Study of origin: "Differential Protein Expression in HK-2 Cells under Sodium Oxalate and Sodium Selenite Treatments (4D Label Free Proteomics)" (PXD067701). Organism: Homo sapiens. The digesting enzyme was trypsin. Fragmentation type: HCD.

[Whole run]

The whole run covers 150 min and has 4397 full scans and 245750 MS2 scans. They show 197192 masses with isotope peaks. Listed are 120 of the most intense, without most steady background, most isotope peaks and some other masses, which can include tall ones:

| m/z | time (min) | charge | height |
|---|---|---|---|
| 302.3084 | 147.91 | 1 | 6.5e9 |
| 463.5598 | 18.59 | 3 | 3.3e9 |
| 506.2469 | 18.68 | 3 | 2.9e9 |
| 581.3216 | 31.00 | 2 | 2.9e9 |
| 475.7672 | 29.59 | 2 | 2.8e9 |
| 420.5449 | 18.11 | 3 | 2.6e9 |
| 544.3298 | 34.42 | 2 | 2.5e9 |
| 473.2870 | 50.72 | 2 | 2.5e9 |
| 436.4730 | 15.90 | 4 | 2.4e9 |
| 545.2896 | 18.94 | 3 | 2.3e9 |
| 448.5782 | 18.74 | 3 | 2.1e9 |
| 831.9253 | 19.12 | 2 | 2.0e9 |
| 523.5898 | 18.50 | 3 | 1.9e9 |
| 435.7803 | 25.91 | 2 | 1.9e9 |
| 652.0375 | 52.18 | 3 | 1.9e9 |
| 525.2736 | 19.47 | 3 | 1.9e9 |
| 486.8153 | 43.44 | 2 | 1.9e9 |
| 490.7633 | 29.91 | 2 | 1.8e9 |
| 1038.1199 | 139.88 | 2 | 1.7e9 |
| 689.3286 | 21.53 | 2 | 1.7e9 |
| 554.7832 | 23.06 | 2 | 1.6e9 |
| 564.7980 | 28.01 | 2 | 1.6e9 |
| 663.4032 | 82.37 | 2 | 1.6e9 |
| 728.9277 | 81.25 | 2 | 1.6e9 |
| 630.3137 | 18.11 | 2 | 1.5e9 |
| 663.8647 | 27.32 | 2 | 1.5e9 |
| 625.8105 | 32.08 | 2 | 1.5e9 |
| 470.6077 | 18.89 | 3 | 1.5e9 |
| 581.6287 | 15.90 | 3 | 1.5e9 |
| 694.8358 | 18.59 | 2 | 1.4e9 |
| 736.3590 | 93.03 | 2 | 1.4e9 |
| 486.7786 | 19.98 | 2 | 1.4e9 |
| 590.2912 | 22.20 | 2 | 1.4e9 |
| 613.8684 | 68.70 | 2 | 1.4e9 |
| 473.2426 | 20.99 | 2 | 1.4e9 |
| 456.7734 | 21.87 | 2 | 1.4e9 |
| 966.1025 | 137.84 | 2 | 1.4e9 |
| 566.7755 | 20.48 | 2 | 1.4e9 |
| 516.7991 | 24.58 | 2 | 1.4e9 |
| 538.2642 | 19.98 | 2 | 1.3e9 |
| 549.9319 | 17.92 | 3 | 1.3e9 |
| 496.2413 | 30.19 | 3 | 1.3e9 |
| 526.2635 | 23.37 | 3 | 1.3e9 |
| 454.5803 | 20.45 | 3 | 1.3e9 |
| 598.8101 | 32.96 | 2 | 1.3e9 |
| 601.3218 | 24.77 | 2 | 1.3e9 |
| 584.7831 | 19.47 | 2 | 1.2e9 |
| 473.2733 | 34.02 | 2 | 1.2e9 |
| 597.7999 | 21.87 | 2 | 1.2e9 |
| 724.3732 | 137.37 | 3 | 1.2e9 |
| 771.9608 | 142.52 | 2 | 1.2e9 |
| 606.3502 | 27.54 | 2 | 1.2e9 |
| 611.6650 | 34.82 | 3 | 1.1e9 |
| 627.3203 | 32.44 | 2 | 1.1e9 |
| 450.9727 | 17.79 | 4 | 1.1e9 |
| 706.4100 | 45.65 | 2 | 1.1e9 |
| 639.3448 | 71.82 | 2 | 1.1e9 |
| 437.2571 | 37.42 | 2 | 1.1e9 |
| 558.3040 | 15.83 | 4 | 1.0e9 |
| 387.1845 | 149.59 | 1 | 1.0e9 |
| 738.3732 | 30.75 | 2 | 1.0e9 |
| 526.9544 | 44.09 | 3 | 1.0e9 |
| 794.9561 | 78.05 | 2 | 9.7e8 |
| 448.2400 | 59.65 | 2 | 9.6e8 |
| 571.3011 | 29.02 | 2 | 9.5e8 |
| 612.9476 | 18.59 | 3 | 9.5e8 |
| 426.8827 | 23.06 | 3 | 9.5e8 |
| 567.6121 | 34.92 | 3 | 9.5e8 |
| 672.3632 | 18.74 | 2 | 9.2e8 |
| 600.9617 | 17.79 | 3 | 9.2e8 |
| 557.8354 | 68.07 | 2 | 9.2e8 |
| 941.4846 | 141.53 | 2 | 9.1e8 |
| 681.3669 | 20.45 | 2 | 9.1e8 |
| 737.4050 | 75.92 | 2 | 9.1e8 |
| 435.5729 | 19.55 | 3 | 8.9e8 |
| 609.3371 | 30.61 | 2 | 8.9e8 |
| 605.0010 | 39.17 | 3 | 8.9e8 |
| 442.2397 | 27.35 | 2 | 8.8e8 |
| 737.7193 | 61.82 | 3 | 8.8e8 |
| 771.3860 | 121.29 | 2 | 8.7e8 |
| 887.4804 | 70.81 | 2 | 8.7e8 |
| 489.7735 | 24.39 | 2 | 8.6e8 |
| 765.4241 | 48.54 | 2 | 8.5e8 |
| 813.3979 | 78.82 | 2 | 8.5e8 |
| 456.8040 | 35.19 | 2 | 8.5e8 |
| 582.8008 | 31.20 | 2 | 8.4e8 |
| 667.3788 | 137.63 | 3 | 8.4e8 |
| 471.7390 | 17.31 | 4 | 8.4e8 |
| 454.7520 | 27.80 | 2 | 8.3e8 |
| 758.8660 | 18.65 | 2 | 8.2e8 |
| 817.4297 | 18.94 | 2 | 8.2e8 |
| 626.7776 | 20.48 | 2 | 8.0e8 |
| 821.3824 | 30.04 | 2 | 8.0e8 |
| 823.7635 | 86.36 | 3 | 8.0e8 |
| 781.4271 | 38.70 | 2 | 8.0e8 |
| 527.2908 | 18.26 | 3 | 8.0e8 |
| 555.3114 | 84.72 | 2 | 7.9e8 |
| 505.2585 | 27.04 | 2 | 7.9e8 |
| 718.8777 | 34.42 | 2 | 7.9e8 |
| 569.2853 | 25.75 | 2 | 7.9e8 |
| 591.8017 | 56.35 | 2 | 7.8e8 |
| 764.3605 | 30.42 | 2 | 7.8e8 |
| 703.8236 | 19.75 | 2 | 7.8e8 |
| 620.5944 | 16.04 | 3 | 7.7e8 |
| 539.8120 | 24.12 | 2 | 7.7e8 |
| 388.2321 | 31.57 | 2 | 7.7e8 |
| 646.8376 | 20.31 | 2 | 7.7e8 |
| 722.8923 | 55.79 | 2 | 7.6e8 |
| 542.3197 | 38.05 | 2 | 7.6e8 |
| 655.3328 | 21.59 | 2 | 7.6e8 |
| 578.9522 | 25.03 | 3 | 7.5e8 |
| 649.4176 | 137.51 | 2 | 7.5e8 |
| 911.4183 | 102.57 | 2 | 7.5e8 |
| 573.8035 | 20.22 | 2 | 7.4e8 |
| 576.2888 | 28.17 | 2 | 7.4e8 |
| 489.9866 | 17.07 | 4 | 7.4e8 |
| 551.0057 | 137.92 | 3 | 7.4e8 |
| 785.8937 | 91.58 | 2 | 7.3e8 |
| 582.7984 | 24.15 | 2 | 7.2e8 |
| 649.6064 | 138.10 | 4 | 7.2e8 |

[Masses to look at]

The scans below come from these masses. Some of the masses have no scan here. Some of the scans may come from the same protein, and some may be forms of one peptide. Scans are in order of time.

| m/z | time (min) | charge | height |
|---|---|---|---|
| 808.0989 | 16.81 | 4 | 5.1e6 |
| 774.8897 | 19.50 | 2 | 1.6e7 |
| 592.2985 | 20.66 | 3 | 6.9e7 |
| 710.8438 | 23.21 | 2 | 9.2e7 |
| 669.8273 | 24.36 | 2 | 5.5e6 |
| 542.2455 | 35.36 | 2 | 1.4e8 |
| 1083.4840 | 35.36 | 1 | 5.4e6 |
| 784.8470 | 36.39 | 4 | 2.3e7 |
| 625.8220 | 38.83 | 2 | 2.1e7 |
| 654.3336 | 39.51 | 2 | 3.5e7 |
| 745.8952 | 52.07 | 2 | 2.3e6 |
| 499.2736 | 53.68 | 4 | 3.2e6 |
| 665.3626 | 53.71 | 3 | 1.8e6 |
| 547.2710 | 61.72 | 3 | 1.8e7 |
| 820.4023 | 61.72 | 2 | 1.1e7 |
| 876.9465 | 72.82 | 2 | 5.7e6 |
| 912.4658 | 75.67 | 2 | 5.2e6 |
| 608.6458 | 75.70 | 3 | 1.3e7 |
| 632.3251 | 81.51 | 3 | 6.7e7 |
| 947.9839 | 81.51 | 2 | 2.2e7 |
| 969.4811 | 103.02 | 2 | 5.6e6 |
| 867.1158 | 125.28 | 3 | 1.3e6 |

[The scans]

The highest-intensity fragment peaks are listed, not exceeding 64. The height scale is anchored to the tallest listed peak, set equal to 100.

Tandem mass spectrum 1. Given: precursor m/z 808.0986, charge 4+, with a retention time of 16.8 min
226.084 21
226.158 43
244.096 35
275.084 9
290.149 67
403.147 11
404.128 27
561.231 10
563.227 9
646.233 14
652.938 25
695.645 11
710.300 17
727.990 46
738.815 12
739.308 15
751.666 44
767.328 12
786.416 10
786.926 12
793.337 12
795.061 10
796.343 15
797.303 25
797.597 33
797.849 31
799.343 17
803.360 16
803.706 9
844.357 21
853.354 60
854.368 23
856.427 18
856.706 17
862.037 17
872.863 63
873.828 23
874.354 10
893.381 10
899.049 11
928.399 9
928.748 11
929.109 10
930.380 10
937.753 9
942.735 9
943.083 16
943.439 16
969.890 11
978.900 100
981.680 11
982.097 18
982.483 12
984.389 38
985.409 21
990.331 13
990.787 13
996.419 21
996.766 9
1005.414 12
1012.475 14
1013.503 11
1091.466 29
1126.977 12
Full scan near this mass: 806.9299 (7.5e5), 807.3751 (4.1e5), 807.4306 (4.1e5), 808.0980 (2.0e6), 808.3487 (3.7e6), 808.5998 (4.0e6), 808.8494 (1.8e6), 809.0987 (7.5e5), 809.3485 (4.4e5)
Candidate sequences: {"NEC(cam)NQC(cam)KAPK(carb)PDGPGGGPGGSHMGGNYGDDR": "45%", "NEC(cam)NQC(cam)K(carb)APKPDGPGGGPGGSHMGGNYGDDR": "40%"}
Positional isomers that this scan does not fully resolve.
From: RNA-binding protein FUS (FUS, P35637)
Peaks accounted for under the best match:
226.084 21 b2-H2O
226.158 43 none
244.096 35 b2
275.084 9 int C(cam)N
290.149 67 y2
403.147 11 int C(cam)NQ
404.128 27 b3
561.231 10 y10++
563.227 9 none
646.233 14 b5
652.938 25 y21+++
695.645 11 none
710.300 17 y14++
727.990 46 none
738.815 12 y15++
739.308 15 y6
751.666 44 none
767.328 12 y16++
786.416 10 none
786.926 12 none
793.337 12 none
795.061 10 none
796.343 15 y7
797.303 25 none
797.597 33 none
797.849 31 none
799.343 17 none
803.360 16 none
803.706 9 none
844.357 21 y18++
853.354 60 y8
854.368 23 none
856.427 18 none
856.706 17 none
862.037 17 y26+++
872.863 63 y19++
873.828 23 none
874.354 10 none
893.381 10 none
899.049 11 none
928.399 9 none
928.748 11 none
929.109 10 none
930.380 10 y20++
937.753 9 none
942.735 9 y28+++
943.083 16 none
943.439 16 none
969.890 11 y21-H2O++
978.900 100 y21++
981.680 11 none
982.097 18 none
982.483 12 none
984.389 38 y9
985.409 21 none
990.331 13 none
990.787 13 none
996.419 21 none
996.766 9 none
1005.414 12 b8
1012.475 14 none
1013.503 11 none
1091.466 29 none
1126.977 12 none

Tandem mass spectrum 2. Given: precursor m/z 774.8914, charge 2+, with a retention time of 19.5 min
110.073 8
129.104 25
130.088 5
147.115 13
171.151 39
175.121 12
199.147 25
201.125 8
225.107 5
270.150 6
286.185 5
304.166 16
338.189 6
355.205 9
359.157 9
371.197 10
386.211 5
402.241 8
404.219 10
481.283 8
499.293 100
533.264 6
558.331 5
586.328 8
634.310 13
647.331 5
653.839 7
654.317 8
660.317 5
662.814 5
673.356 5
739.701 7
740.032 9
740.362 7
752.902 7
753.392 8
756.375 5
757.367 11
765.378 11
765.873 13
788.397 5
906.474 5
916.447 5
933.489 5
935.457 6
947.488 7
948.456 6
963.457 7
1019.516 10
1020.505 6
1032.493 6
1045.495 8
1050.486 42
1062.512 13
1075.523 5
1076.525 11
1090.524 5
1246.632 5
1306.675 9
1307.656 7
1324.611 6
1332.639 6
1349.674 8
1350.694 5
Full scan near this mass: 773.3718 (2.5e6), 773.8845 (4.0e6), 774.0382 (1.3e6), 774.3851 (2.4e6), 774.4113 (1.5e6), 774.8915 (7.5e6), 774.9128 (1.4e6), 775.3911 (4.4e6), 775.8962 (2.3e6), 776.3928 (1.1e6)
Candidate sequences: {"KGEATVSFDDPPSAK": "99%"}
From: RNA-binding protein FUS (FUS, P35637) (or a close relative)
Peaks accounted for:
110.073 8 none
129.104 25 y1-H2O
130.088 5 y1-NH3
147.115 13 y1
171.151 39 none
175.121 12 none
199.147 25 none
201.125 8 y2-NH3
225.107 5 none
270.150 6 none
286.185 5 none
304.166 16 none
338.189 6 none
355.205 9 none
359.157 9 none
371.197 10 none
386.211 5 b4
402.241 8 y4
404.219 10 none
481.283 8 y5-H2O
499.293 100 y5
533.264 6 none
558.331 5 a6
586.328 8 b6
634.310 13 none
647.331 5 none
653.839 7 none
654.317 8 none
660.317 5 none
662.814 5 none
673.356 5 b7
739.701 7 none
740.032 9 none
740.362 7 none
752.902 7 none
753.392 8 none
756.375 5 none
757.367 11 none
765.378 11 none
765.873 13 none
788.397 5 none
906.474 5 none
916.447 5 none
933.489 5 none
935.457 6 b9
947.488 7 none
948.456 6 none
963.457 7 y9
1019.516 10 none
1020.505 6 none
1032.493 6 none
1045.495 8 y10-NH3
1050.486 42 b10
1062.512 13 y10
1075.523 5 none
1076.525 11 none
1090.524 5 none
1246.632 5 none
1306.675 9 none
1307.656 7 none
1324.611 6 none
1332.639 6 none
1349.674 8 none
1350.694 5 none

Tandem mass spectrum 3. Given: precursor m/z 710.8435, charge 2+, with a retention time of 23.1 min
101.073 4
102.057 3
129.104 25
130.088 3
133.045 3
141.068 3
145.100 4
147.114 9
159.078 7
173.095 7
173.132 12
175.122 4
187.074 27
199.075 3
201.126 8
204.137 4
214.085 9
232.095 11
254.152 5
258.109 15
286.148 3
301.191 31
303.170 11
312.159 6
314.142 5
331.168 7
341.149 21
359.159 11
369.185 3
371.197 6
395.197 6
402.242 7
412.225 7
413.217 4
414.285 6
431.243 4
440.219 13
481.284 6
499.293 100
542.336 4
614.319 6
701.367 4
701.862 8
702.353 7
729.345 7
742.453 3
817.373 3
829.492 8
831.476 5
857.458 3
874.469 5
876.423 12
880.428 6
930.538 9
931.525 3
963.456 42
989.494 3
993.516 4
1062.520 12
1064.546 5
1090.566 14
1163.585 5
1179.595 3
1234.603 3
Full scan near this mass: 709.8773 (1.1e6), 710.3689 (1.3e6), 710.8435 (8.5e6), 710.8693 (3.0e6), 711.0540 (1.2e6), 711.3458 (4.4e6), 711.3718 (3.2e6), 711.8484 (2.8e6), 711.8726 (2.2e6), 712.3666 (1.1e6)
Compared with scan 2, the neutral mass is about 128.10 Da lighter. Recurring here: that scan's y1, y4, y5, y9 and y10. Moved by the same mass: that scan's b4 to 258.109 (b3 here).
Candidate sequences: {"GEATVSFDDPPSAK": "99%"}
From: RNA-binding protein FUS (FUS, P35637) (or a close relative)
Peaks accounted for:
101.073 4 none
102.057 3 immonium E
129.104 25 y1-H2O
130.088 3 y1-NH3
133.045 3 none
141.068 3 none
145.100 4 int AT-CO
147.114 9 y1
159.078 7 a2
173.095 7 int AT
173.132 12 none
175.122 4 none
187.074 27 b2
199.075 3 none
201.126 8 y2-NH3
204.137 4 none
214.085 9 none
232.095 11 none
254.152 5 none
258.109 15 b3
286.148 3 none
301.191 31 none
303.170 11 none
312.159 6 none
314.142 5 none
331.168 7 none
341.149 21 b4-H2O
359.159 11 b4
369.185 3 none
371.197 6 none
395.197 6 none
402.242 7 y4
412.225 7 none
413.217 4 none
414.285 6 none
431.243 4 none
440.219 13 b5-H2O
481.284 6 y5-H2O
499.293 100 y5
542.336 4 none
614.319 6 y6
701.367 4 none
701.862 8 none
702.353 7 none
729.345 7 y7
742.453 3 none
817.373 3 none
829.492 8 none
831.476 5 none
857.458 3 none
874.469 5 none
876.423 12 y8
880.428 6 none
930.538 9 none
931.525 3 none
963.456 42 y9
989.494 3 none
993.516 4 none
1062.520 12 y10
1064.546 5 none
1090.566 14 none
1163.585 5 y11
1179.595 3 none
1234.603 3 y12

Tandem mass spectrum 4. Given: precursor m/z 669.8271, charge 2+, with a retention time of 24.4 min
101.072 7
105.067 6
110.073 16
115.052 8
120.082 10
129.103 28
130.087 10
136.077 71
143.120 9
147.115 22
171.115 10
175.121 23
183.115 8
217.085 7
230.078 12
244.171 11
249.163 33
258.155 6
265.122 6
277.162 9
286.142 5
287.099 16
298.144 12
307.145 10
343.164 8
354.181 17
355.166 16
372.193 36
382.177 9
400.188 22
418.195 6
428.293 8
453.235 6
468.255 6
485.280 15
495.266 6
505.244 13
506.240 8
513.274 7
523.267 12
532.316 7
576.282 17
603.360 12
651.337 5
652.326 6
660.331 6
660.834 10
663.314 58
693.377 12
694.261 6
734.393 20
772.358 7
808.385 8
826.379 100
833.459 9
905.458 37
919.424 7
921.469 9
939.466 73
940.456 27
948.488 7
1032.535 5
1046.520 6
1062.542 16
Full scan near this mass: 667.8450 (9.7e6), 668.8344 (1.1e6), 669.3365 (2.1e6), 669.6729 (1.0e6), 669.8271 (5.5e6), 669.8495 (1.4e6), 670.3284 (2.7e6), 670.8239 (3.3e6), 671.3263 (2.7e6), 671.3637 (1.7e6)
Candidate sequences: {"GGDGLLYSASQDR": "99%"}
From: Notchless protein homolog 1 (NLE1, Q9NVX2)
Peaks accounted for:
101.072 7 immonium Q
105.067 6 none
110.073 16 none
115.052 8 b2
120.082 10 none
129.103 28 none
130.087 10 none
136.077 71 immonium Y
143.120 9 int GL-CO
147.115 22 none
171.115 10 int GL
175.121 23 y1
183.115 8 none
217.085 7 none
230.078 12 b3
244.171 11 none
249.163 33 none
258.155 6 none
265.122 6 none
277.162 9 none
286.142 5 int DGL
287.099 16 b4
298.144 12 none
307.145 10 none
343.164 8 int GDGL
354.181 17 none
355.166 16 none
372.193 36 a5
382.177 9 b5-H2O
400.188 22 b5
418.195 6 none
428.293 8 none
453.235 6 none
468.255 6 none
485.280 15 a6
495.266 6 b6-H2O
505.244 13 y4
506.240 8 none
513.274 7 b6
523.267 12 none
532.316 7 none
576.282 17 y5
603.360 12 none
651.337 5 none
652.326 6 none
660.331 6 none
660.834 10 none
663.314 58 y6
693.377 12 none
694.261 6 none
734.393 20 none
772.358 7 none
808.385 8 none
826.379 100 y7
833.459 9 none
905.458 37 none
919.424 7 none
921.469 9 none
939.466 73 y8
940.456 27 none
948.488 7 none
1032.535 5 none
1046.520 6 none
1062.542 16 none

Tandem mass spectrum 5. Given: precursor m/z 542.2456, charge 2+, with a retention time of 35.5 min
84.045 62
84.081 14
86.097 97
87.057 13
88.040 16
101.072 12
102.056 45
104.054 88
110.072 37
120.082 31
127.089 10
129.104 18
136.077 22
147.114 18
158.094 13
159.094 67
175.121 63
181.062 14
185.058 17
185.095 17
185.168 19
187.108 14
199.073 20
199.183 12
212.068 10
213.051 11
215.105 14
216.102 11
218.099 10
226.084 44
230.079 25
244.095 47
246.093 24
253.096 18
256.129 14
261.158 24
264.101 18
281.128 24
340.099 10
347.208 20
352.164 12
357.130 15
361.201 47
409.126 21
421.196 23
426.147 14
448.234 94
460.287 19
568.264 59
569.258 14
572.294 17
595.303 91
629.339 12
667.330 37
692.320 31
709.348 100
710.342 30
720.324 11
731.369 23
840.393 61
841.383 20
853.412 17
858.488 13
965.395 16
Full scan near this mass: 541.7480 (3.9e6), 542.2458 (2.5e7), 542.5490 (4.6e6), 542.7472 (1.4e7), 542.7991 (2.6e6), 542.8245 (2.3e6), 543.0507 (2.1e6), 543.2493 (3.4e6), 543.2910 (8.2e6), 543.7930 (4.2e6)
Candidate sequences: {"ENMNFSWR": "99%"}
From: RNA-binding protein FUS (FUS, P35637)
Peaks accounted for:
84.045 62 immonium E-H2O
84.081 14 none
86.097 97 none
87.057 13 immonium N
88.040 16 none
101.072 12 none
102.056 45 a1
104.054 88 immonium M
110.072 37 none
120.082 31 immonium F
127.089 10 none
129.104 18 none
136.077 22 none
147.114 18 none
158.094 13 y1-NH3
159.094 67 immonium W
175.121 63 y1
181.062 14 none
185.058 17 none
185.095 17 none
185.168 19 none
187.108 14 none
199.073 20 none
199.183 12 none
212.068 10 none
213.051 11 none
215.105 14 none
216.102 11 a2
218.099 10 int NM-CO
226.084 44 b2-H2O
230.079 25 none
244.095 47 b2
246.093 24 int NM
253.096 18 none
256.129 14 none
261.158 24 none
264.101 18 none
281.128 24 none
340.099 10 none
347.208 20 none
352.164 12 none
357.130 15 b3-H2O
361.201 47 y2
409.126 21 none
421.196 23 none
426.147 14 none
448.234 94 y3
460.287 19 none
568.264 59 none
569.258 14 none
572.294 17 none
595.303 91 y4
629.339 12 none
667.330 37 none
692.320 31 y5-NH3
709.348 100 y5
710.342 30 none
720.324 11 none
731.369 23 none
840.393 61 y6
841.383 20 none
853.412 17 none
858.488 13 none
965.395 16 none

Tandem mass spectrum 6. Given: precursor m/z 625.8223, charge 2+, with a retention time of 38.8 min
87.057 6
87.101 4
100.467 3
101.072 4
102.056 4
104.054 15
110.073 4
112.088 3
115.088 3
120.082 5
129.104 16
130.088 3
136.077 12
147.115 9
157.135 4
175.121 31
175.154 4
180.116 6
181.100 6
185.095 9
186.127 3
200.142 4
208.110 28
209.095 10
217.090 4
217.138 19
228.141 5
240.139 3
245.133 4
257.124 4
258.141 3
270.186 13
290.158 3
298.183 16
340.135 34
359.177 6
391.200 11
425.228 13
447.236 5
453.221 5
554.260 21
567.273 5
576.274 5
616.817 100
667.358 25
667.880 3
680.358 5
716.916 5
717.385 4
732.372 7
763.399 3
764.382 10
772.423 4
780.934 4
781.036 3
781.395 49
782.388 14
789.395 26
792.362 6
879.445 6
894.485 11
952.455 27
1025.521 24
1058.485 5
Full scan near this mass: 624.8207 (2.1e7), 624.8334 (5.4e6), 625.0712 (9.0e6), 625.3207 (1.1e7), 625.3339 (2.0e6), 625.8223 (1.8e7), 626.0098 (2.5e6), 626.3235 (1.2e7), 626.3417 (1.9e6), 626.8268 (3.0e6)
Candidate sequences: {"QPMINLYTDR": "99%"}
From: RNA-binding protein FUS (FUS, P35637)
Peaks accounted for:
87.057 6 immonium N
87.101 4 none
100.467 3 none
101.072 4 a1
102.056 4 none
104.054 15 immonium M
110.073 4 none
112.088 3 immonium R-NH3
115.088 3 none
120.082 5 none
129.104 16 none
130.088 3 none
136.077 12 immonium Y
147.115 9 none
157.135 4 none
175.121 31 y1
175.154 4 none
180.116 6 none
181.100 6 none
185.095 9 none
186.127 3 none
200.142 4 none
208.110 28 b2-H2O
209.095 10 b2-NH3
217.090 4 none
217.138 19 int MI-CO
228.141 5 none
240.139 3 none
245.133 4 int MI
257.124 4 none
258.141 3 none
270.186 13 none
290.158 3 none
298.183 16 none
340.135 34 b3-NH3
359.177 6 none
391.200 11 y3
425.228 13 none
447.236 5 none
453.221 5 b4-NH3
554.260 21 y4
567.273 5 b5-NH3
576.274 5 none
616.817 100 p-H2O++
667.358 25 none
667.880 3 none
680.358 5 b6-NH3
716.916 5 none
717.385 4 none
732.372 7 none
763.399 3 none
764.382 10 none
772.423 4 none
780.934 4 none
781.036 3 none
781.395 49 y6
782.388 14 none
789.395 26 none
792.362 6 none
879.445 6 none
894.485 11 y7
952.455 27 none
1025.521 24 y8
1058.485 5 none

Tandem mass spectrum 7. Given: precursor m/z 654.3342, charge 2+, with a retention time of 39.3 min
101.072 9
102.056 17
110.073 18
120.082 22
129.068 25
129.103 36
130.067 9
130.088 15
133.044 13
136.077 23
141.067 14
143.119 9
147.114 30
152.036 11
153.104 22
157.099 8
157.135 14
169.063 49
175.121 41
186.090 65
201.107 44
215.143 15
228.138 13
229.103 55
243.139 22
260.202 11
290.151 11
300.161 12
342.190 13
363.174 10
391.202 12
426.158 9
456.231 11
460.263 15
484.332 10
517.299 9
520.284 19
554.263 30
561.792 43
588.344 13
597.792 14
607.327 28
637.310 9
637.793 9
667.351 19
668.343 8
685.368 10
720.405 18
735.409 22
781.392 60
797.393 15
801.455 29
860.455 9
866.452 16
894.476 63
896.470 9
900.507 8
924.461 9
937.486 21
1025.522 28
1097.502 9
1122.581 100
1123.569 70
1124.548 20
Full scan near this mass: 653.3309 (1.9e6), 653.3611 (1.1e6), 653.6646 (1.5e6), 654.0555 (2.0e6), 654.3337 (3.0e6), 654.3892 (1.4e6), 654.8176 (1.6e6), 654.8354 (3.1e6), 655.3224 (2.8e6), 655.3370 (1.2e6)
Against scan 6, this peptide measures about 57.02 Da heavier. Recurring here: that scan's y1, y4, y6, y7 and y8.
Candidate sequences: {"GQPMINLYTDR": "99%"}
From: RNA-binding protein FUS (FUS, P35637)
Peaks accounted for:
101.072 9 immonium Q
102.056 17 none
110.073 18 none
120.082 22 none
129.068 25 none
129.103 36 none
130.067 9 none
130.088 15 none
133.044 13 none
136.077 23 immonium Y
141.067 14 none
143.119 9 none
147.114 30 none
152.036 11 none
153.104 22 none
157.099 8 none
157.135 14 none
169.063 49 b2-NH3
175.121 41 y1
186.090 65 b2
201.107 44 none
215.143 15 none
228.138 13 none
229.103 55 none
243.139 22 none
260.202 11 none
290.151 11 y2
300.161 12 none
342.190 13 int PMI
363.174 10 none
391.202 12 y6++
426.158 9 none
456.231 11 int PMIN
460.263 15 none
484.332 10 none
517.299 9 none
520.284 19 none
554.263 30 y4
561.792 43 y9++
588.344 13 none
597.792 14 none
607.327 28 none
637.310 9 none
637.793 9 none
667.351 19 y5
668.343 8 none
685.368 10 none
720.405 18 none
735.409 22 none
781.392 60 y6
797.393 15 none
801.455 29 none
860.455 9 none
866.452 16 none
894.476 63 y7
896.470 9 none
900.507 8 none
924.461 9 none
937.486 21 none
1025.522 28 y8
1097.502 9 none
1122.581 100 y9
1123.569 70 none
1124.548 20 none

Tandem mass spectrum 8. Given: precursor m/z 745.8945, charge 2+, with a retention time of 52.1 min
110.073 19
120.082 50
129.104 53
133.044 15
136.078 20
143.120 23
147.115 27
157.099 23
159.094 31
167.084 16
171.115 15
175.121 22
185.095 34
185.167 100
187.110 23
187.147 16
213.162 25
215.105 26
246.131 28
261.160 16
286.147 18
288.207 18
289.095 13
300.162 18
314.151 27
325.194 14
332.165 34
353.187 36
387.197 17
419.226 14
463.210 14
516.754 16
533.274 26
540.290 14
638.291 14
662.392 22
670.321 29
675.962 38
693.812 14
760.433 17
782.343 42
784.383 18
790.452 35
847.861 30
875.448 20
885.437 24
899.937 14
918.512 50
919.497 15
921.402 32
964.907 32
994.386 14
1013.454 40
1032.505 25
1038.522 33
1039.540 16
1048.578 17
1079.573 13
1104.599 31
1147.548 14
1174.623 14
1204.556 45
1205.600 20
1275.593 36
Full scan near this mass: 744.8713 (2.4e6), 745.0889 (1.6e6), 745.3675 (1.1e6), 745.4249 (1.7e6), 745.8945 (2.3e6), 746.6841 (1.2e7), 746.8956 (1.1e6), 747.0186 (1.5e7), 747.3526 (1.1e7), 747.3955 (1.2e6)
Candidate sequences: {"DVATWQQSSLSLR": "99%"}
From: Nucleolar protein 14 (NOP14, P78316)
Peaks accounted for:
110.073 19 none
120.082 50 none
129.104 53 none
133.044 15 none
136.078 20 none
143.120 23 none
147.115 27 none
157.099 23 none
159.094 31 immonium W
167.084 16 none
171.115 15 none
175.121 22 y1
185.095 34 none
185.167 100 none
187.110 23 a2
187.147 16 none
213.162 25 none
215.105 26 b2
246.131 28 none
261.160 16 none
286.147 18 b3
288.207 18 y2
289.095 13 none
300.162 18 none
314.151 27 none
325.194 14 none
332.165 34 none
353.187 36 none
387.197 17 b4
419.226 14 none
463.210 14 none
516.754 16 none
533.274 26 none
540.290 14 none
638.291 14 none
662.392 22 y6
670.321 29 none
675.962 38 none
693.812 14 none
760.433 17 none
782.343 42 none
784.383 18 none
790.452 35 y7
847.861 30 none
875.448 20 none
885.437 24 none
899.937 14 none
918.512 50 y8
919.497 15 none
921.402 32 none
964.907 32 none
994.386 14 none
1013.454 40 none
1032.505 25 none
1038.522 33 none
1039.540 16 none
1048.578 17 none
1079.573 13 none
1104.599 31 y9
1147.548 14 none
1174.623 14 none
1204.556 45 none
1205.600 20 none
1275.593 36 none

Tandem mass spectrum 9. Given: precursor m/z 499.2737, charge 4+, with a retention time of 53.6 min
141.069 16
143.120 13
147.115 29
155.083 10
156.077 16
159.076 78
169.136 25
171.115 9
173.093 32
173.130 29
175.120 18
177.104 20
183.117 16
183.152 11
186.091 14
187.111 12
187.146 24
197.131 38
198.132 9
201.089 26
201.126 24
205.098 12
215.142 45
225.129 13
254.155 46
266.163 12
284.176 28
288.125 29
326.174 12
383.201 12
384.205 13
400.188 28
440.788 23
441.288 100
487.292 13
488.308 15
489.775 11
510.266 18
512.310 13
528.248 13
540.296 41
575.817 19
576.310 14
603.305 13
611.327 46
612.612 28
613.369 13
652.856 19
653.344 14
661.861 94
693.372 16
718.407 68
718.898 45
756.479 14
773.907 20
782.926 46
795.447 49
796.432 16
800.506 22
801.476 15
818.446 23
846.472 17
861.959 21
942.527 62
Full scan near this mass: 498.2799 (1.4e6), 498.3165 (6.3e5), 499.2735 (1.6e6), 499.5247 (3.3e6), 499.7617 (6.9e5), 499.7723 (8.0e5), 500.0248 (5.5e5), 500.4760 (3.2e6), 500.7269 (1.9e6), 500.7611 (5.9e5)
Candidate sequences: {"GTLSAELTAAHFGGGGGLLHK": "99%"}
From: Nucleolar protein 14 (NOP14, P78316)
Peaks accounted for:
141.069 16 b2-H2O
143.120 13 int GL-CO
147.115 29 y1
155.083 10 int TA-H2O
156.077 16 none
159.076 78 b2
169.136 25 none
171.115 9 int GL
173.093 32 int TA
173.130 29 int LS-CO
175.120 18 none
177.104 20 int FG-CO
183.117 16 int LS-H2O
183.152 11 none
186.091 14 none
187.111 12 none
187.146 24 int TL-CO
197.131 38 int TL-H2O
198.132 9 none
201.089 26 int AE
201.126 24 int LS
205.098 12 int FG
215.142 45 int TL
225.129 13 none
254.155 46 b3-H2O
266.163 12 y2-H2O
284.176 28 y2
288.125 29 int SAE
326.174 12 none
383.201 12 none
384.205 13 none
400.188 28 none
440.788 23 none
441.288 100 none
487.292 13 none
488.308 15 none
489.775 11 none
510.266 18 none
512.310 13 none
528.248 13 none
540.296 41 y11++
575.817 19 y12++
576.310 14 none
603.305 13 none
611.327 46 y13++
612.612 28 none
613.369 13 none
652.856 19 y14-H2O++
653.344 14 y14-NH3++
661.861 94 y14++
693.372 16 none
718.407 68 y15++
718.898 45 none
756.479 14 none
773.907 20 y16-H2O++
782.926 46 y16++
795.447 49 y9
796.432 16 none
800.506 22 none
801.476 15 none
818.446 23 y17++
846.472 17 none
861.959 21 y18++
942.527 62 y10

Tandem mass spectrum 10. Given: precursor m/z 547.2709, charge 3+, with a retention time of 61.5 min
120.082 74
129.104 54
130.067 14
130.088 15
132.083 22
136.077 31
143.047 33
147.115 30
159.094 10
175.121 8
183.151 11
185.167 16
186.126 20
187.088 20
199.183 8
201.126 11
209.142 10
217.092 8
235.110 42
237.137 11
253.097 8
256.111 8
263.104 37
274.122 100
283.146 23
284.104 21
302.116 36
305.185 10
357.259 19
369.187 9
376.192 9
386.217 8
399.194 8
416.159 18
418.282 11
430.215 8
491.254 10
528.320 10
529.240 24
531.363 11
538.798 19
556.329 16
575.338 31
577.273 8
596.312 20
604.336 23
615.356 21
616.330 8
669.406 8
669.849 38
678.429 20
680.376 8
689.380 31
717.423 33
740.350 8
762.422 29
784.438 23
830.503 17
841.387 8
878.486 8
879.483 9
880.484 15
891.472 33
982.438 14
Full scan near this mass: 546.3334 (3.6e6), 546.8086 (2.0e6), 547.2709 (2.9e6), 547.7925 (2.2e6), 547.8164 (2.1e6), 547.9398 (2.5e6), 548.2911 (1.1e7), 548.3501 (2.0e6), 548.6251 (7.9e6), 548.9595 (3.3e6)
Candidate sequences: {"DWFDGKEFSGNPIK": "99%"}
From: RNA-binding protein FUS (FUS, P35637)
Peaks accounted for:
120.082 74 immonium F
129.104 54 y1-H2O
130.067 14 none
130.088 15 y1-NH3
132.083 22 none
136.077 31 none
143.047 33 none
147.115 30 y1
159.094 10 immonium W
175.121 8 none
183.151 11 none
185.167 16 none
186.126 20 none
187.088 20 none
199.183 8 none
201.126 11 none
209.142 10 none
217.092 8 none
235.110 42 none
237.137 11 none
253.097 8 none
256.111 8 none
263.104 37 none
274.122 100 a2
283.146 23 none
284.104 21 b2-H2O
302.116 36 b2
305.185 10 none
357.259 19 y3
369.187 9 none
376.192 9 none
386.217 8 none
399.194 8 none
416.159 18 none
418.282 11 none
430.215 8 none
491.254 10 none
528.320 10 y5
529.240 24 none
531.363 11 none
538.798 19 y10++
556.329 16 none
575.338 31 none
577.273 8 none
596.312 20 y11++
604.336 23 none
615.356 21 y6
616.330 8 none
669.406 8 none
669.849 38 y12++
678.429 20 none
680.376 8 none
689.380 31 none
717.423 33 none
740.350 8 none
762.422 29 y7
784.438 23 none
830.503 17 none
841.387 8 none
878.486 8 none
879.483 9 none
880.484 15 none
891.472 33 y8
982.438 14 none

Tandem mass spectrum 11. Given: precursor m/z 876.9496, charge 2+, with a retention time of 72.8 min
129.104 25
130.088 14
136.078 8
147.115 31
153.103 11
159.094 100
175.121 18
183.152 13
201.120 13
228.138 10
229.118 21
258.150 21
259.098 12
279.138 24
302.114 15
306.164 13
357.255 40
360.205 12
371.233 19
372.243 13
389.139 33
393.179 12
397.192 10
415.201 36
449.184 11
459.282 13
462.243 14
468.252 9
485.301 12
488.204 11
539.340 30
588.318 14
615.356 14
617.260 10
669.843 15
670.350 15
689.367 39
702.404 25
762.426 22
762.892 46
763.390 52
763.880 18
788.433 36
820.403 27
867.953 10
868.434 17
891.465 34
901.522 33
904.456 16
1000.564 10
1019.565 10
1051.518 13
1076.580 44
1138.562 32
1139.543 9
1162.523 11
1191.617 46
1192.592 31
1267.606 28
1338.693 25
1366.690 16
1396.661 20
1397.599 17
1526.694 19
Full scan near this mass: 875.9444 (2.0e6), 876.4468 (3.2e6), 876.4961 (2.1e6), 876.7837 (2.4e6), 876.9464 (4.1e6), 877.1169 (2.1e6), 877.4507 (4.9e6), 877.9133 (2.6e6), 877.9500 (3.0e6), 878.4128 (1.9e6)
Compared with scan 10, the neutral mass is about 113.09 Da heavier. The peaks in common include scan 10's y1, y3, y6, y7, y8 and y12++. Shifted by that mass: that scan's b2 to 415.201 (b3 here).
Candidate sequences: {"IDWFDGKEFSGNPIK": "99%"}
From: RNA-binding protein FUS (FUS, P35637)
Peaks accounted for:
129.104 25 y1-H2O
130.088 14 y1-NH3
136.078 8 none
147.115 31 y1
153.103 11 none
159.094 100 immonium W
175.121 18 none
183.152 13 none
201.120 13 a2
228.138 10 none
229.118 21 b2
258.150 21 int KE
259.098 12 none
279.138 24 none
302.114 15 none
306.164 13 none
357.255 40 y3
360.205 12 none
371.233 19 none
372.243 13 none
389.139 33 none
393.179 12 none
397.192 10 b3-H2O
415.201 36 b3
449.184 11 int DWF
459.282 13 none
462.243 14 int GKEF
468.252 9 none
485.301 12 none
488.204 11 none
539.340 30 none
588.318 14 none
615.356 14 y6
617.260 10 none
669.843 15 y12++
670.350 15 y12++ M+1
689.367 39 none
702.404 25 none
762.426 22 y7
762.892 46 y13++
763.390 52 y13++ M+1
763.880 18 none
788.433 36 none
820.403 27 y14++
867.953 10 p-H2O++
868.434 17 p-NH3++
891.465 34 y8
901.522 33 none
904.456 16 none
1000.564 10 none
1019.565 10 y9
1051.518 13 none
1076.580 44 y10
1138.562 32 none
1139.543 9 none
1162.523 11 none
1191.617 46 y11
1192.592 31 none
1267.606 28 none
1338.693 25 y12
1366.690 16 none
1396.661 20 b12
1397.599 17 none
1526.694 19 none

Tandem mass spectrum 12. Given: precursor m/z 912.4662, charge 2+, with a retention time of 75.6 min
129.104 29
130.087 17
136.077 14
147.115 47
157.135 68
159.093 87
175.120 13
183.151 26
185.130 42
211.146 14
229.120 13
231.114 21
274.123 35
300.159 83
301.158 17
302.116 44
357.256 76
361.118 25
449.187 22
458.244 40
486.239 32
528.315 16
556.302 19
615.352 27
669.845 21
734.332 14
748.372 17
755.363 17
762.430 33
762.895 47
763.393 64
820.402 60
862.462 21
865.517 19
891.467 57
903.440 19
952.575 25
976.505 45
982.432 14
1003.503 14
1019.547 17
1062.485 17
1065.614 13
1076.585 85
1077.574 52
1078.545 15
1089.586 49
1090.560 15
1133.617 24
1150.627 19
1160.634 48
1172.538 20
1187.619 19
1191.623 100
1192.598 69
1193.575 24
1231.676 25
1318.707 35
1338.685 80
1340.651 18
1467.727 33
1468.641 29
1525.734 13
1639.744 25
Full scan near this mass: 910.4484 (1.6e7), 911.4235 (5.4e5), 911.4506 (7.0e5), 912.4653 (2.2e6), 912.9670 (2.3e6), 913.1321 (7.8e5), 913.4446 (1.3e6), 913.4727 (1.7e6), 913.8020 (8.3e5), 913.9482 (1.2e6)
Compared with scan 11, the neutral mass is about 71.03 Da heavier. Shared peaks include that scan's y8, y9, y10, y11, y12, y12++, y13++ and y14++. Shifted by that mass: that scan's b2 to 300.159 (b3 here), b3 to 486.239 (b4 here).
Candidate sequences: {"AIDWFDGKEFSGNPIK": "99%"}
From: RNA-binding protein FUS (FUS, P35637)
Peaks accounted for:
129.104 29 y1-H2O
130.087 17 y1-NH3
136.077 14 none
147.115 47 y1
157.135 68 a2
159.093 87 immonium W
175.120 13 none
183.151 26 int PI-CO
185.130 42 b2
211.146 14 int PI
229.120 13 int ID
231.114 21 none
274.123 35 int DW-CO
300.159 83 b3
301.158 17 none
302.116 44 int DW
357.256 76 y3
361.118 25 none
449.187 22 int DWF
458.244 40 a4
486.239 32 b4
528.315 16 y5
556.302 19 none
615.352 27 y6
669.845 21 y12++
734.332 14 b13++
748.372 17 none
755.363 17 none
762.430 33 y7
762.895 47 y13++
763.393 64 y13++ M+1
820.402 60 y14++
862.462 21 none
865.517 19 none
891.467 57 y8
903.440 19 none
952.575 25 none
976.505 45 none
982.432 14 none
1003.503 14 none
1019.547 17 y9
1062.485 17 b9
1065.614 13 none
1076.585 85 y10
1077.574 52 none
1078.545 15 none
1089.586 49 none
1090.560 15 none
1133.617 24 none
1150.627 19 none
1160.634 48 none
1172.538 20 none
1187.619 19 none
1191.623 100 y11
1192.598 69 none
1193.575 24 none
1231.676 25 none
1318.707 35 none
1338.685 80 y12
1340.651 18 none
1467.727 33 none
1468.641 29 none
1525.734 13 none
1639.744 25 none

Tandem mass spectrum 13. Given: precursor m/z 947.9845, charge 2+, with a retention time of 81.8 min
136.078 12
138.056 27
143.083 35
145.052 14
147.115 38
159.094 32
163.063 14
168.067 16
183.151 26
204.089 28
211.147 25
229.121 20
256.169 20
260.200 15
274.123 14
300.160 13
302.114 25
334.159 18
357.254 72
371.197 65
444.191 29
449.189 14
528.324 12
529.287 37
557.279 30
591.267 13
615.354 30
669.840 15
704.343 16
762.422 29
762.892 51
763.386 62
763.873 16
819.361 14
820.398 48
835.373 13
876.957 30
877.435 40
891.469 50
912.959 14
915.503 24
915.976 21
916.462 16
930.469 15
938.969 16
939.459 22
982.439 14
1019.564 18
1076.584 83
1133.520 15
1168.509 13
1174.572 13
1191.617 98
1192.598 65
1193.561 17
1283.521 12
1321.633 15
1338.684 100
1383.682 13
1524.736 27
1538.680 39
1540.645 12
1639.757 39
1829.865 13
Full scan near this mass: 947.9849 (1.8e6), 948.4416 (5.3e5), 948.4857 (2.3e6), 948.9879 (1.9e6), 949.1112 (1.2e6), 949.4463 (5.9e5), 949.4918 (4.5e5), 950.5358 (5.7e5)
Against scan 12, this peptide measures about 71.04 Da heavier. The peaks in common include that scan's y8, y9, y10, y11, y12, y12++, y13++ and y14++. Shifted by that mass: scan 12's b2 to 256.169 (b3 here), b3 to 371.197 (b4 here), b4 to 557.279 (b5 here).
Candidate sequences: {"AAIDWFDGKEFSGNPIK": "99%"}
From: RNA-binding protein FUS (FUS, P35637)
Peaks accounted for:
136.078 12 none
138.056 27 none
143.083 35 b2
145.052 14 none
147.115 38 y1
159.094 32 immonium W
163.063 14 none
168.067 16 none
183.151 26 int PI-CO
204.089 28 none
211.147 25 int PI
229.121 20 int ID
256.169 20 b3
260.200 15 y2
274.123 14 none
300.160 13 int AID
302.114 25 none
334.159 18 int WF
357.254 72 y3
371.197 65 b4
444.191 29 none
449.189 14 int DWF
528.324 12 y5
529.287 37 a5
557.279 30 b5
591.267 13 none
615.354 30 y6
669.840 15 y12++
704.343 16 b6
762.422 29 y7
762.892 51 y13++
763.386 62 none
763.873 16 none
819.361 14 none
820.398 48 y14++
835.373 13 none
876.957 30 none
877.435 40 none
891.469 50 y8
912.959 14 none
915.503 24 none
915.976 21 none
916.462 16 none
930.469 15 none
938.969 16 p-H2O++
939.459 22 p-NH3++
982.439 14 none
1019.564 18 y9
1076.584 83 y10
1133.520 15 none
1168.509 13 none
1174.572 13 y11-NH3
1191.617 98 y11
1192.598 65 none
1193.561 17 none
1283.521 12 none
1321.633 15 none
1338.684 100 y12
1383.682 13 none
1524.736 27 none
1538.680 39 none
1540.645 12 none
1639.757 39 none
1829.865 13 none

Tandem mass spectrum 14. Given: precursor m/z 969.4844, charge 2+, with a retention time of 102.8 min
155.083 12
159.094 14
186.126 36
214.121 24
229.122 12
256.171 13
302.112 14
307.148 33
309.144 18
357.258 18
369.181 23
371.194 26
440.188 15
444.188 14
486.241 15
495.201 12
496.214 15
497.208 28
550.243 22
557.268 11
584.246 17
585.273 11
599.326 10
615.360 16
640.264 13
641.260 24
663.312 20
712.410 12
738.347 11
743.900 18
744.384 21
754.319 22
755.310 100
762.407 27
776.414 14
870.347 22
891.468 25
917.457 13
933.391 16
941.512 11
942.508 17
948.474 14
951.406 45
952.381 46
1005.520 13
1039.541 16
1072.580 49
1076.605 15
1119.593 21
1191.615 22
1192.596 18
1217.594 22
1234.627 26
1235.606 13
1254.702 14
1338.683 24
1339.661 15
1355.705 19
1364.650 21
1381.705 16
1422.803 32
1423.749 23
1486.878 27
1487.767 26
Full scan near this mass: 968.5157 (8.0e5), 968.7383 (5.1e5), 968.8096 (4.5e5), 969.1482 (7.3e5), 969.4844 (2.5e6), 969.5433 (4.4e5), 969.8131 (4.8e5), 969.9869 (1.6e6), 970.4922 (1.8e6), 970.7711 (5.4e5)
Candidate sequences: {"AAIDWFDGK(carb)EFSGNPIK": "40%"}
From: RNA-binding protein FUS (FUS, P35637), if the peptide is right
Peaks accounted for:
155.083 12 none
159.094 14 immonium W
186.126 36 none
214.121 24 none
229.122 12 none
256.171 13 b3
302.112 14 none
307.148 33 none
309.144 18 none
357.258 18 y3
369.181 23 none
371.194 26 b4
440.188 15 none
444.188 14 none
486.241 15 none
495.201 12 none
496.214 15 none
497.208 28 none
550.243 22 none
557.268 11 b5
584.246 17 none
585.273 11 none
599.326 10 none
615.360 16 y6
640.264 13 none
641.260 24 none
663.312 20 none
712.410 12 none
738.347 11 none
743.900 18 none
744.384 21 none
754.319 22 none
755.310 100 none
762.407 27 y7
776.414 14 none
870.347 22 none
891.468 25 y8
917.457 13 none
933.391 16 none
941.512 11 none
942.508 17 none
948.474 14 none
951.406 45 none
952.381 46 none
1005.520 13 none
1039.541 16 none
1072.580 49 none
1076.605 15 none
1119.593 21 y10
1191.615 22 none
1192.596 18 none
1217.594 22 y11-NH3
1234.627 26 y11
1235.606 13 none
1254.702 14 none
1338.683 24 none
1339.661 15 none
1355.705 19 none
1364.650 21 y12-NH3
1381.705 16 y12
1422.803 32 none
1423.749 23 none
1486.878 27 none
1487.767 26 none

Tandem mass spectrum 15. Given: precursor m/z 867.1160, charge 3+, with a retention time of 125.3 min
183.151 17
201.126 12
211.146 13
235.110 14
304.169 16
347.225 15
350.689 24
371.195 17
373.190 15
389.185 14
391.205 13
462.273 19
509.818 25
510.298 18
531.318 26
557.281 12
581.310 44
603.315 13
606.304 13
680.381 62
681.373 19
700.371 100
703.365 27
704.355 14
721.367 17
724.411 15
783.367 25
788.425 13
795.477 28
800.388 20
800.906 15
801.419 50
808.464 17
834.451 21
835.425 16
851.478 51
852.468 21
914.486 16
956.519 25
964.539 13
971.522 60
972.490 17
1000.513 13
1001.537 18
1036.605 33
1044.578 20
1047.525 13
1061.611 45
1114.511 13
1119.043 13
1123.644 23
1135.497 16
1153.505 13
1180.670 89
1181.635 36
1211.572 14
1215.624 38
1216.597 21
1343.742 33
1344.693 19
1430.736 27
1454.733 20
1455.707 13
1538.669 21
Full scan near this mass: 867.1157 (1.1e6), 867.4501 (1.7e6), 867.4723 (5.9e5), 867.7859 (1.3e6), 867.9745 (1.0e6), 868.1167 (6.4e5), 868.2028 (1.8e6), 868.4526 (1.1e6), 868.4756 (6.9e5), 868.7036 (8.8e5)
Candidate sequences: {"AAIDWFDGKEFSGNPIK(carb)VSFATR": "40%"}
From: RNA-binding protein FUS (FUS, P35637), if the peptide is right
Peaks accounted for:
183.151 17 none
201.126 12 none
211.146 13 none
235.110 14 none
304.169 16 none
347.225 15 none
350.689 24 none
371.195 17 b4
373.190 15 none
389.185 14 none
391.205 13 none
462.273 19 none
509.818 25 none
510.298 18 none
531.318 26 y9++
557.281 12 b5
581.310 44 y5
603.315 13 none
606.304 13 none
680.381 62 y6
681.373 19 none
700.371 100 none
703.365 27 none
704.355 14 b6
721.367 17 none
724.411 15 none
783.367 25 none
788.425 13 none
795.477 28 none
800.388 20 none
800.906 15 none
801.419 50 none
808.464 17 none
834.451 21 y7-NH3
835.425 16 none
851.478 51 y7
852.468 21 none
914.486 16 none
956.519 25 none
964.539 13 y8
971.522 60 none
972.490 17 none
1000.513 13 none
1001.537 18 none
1036.605 33 none
1044.578 20 y9-NH3
1047.525 13 none
1061.611 45 y9
1114.511 13 none
1119.043 13 none
1123.644 23 none
1135.497 16 none
1153.505 13 none
1180.670 89 none
1181.635 36 none
1211.572 14 none
1215.624 38 none
1216.597 21 none
1343.742 33 none
1344.693 19 none
1430.736 27 none
1454.733 20 none
1455.707 13 none
1538.669 21 b14

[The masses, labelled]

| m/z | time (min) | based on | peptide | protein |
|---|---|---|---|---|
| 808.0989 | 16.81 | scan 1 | NEC(cam)NQC(cam)KAPK(carb)PDGPGGGPGGSHMGGNYGDDR (site uncertain) | FUS |
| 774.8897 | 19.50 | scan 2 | KGEATVSFDDPPSAK | FUS (or a close relative) |
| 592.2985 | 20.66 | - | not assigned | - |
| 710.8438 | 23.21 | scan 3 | GEATVSFDDPPSAK | FUS (or a close relative) |
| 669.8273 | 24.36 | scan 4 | GGDGLLYSASQDR | NLE1 |
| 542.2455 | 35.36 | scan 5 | ENMNFSWR | FUS |
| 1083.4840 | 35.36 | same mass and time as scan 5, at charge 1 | ENMNFSWR | FUS |
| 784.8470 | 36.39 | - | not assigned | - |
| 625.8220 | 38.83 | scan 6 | QPMINLYTDR | FUS |
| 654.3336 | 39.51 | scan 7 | GQPMINLYTDR | FUS |
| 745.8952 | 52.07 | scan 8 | DVATWQQSSLSLR | NOP14 |
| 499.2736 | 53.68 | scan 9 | GTLSAELTAAHFGGGGGLLHK | NOP14 |
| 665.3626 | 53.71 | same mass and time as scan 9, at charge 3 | GTLSAELTAAHFGGGGGLLHK | NOP14 |
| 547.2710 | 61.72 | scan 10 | DWFDGKEFSGNPIK | FUS |
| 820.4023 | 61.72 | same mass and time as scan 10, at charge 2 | DWFDGKEFSGNPIK | FUS |
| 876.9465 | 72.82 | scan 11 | IDWFDGKEFSGNPIK | FUS |
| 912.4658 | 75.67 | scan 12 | AIDWFDGKEFSGNPIK | FUS |
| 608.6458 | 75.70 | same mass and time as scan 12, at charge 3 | AIDWFDGKEFSGNPIK | FUS |
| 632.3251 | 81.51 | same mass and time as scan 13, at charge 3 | AAIDWFDGKEFSGNPIK | FUS |
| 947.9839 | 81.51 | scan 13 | AAIDWFDGKEFSGNPIK | FUS |
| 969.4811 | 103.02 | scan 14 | AAIDWFDGK(carb)EFSGNPIK (only a guess) | FUS, if the peptide is right |
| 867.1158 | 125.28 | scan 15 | AAIDWFDGKEFSGNPIK(carb)VSFATR (only a guess) | FUS, if the peptide is right |

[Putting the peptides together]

- Scans 1, 2, 3, 5, 6, 7, 10, 11, 12 and 13: 10 peptides of RNA-binding protein FUS (FUS, P35637). These scans cover residues 318-328, 334-365 and 434-472 of its 526 residues. 2 of the peptides could also come from a close relative. Scans 14 and 15 may belong here too.
- Scans 8 and 9: 2 peptides of Nucleolar protein 14 (NOP14, P78316). These scans cover residues 154-174 and 655-667 of its 857 residues.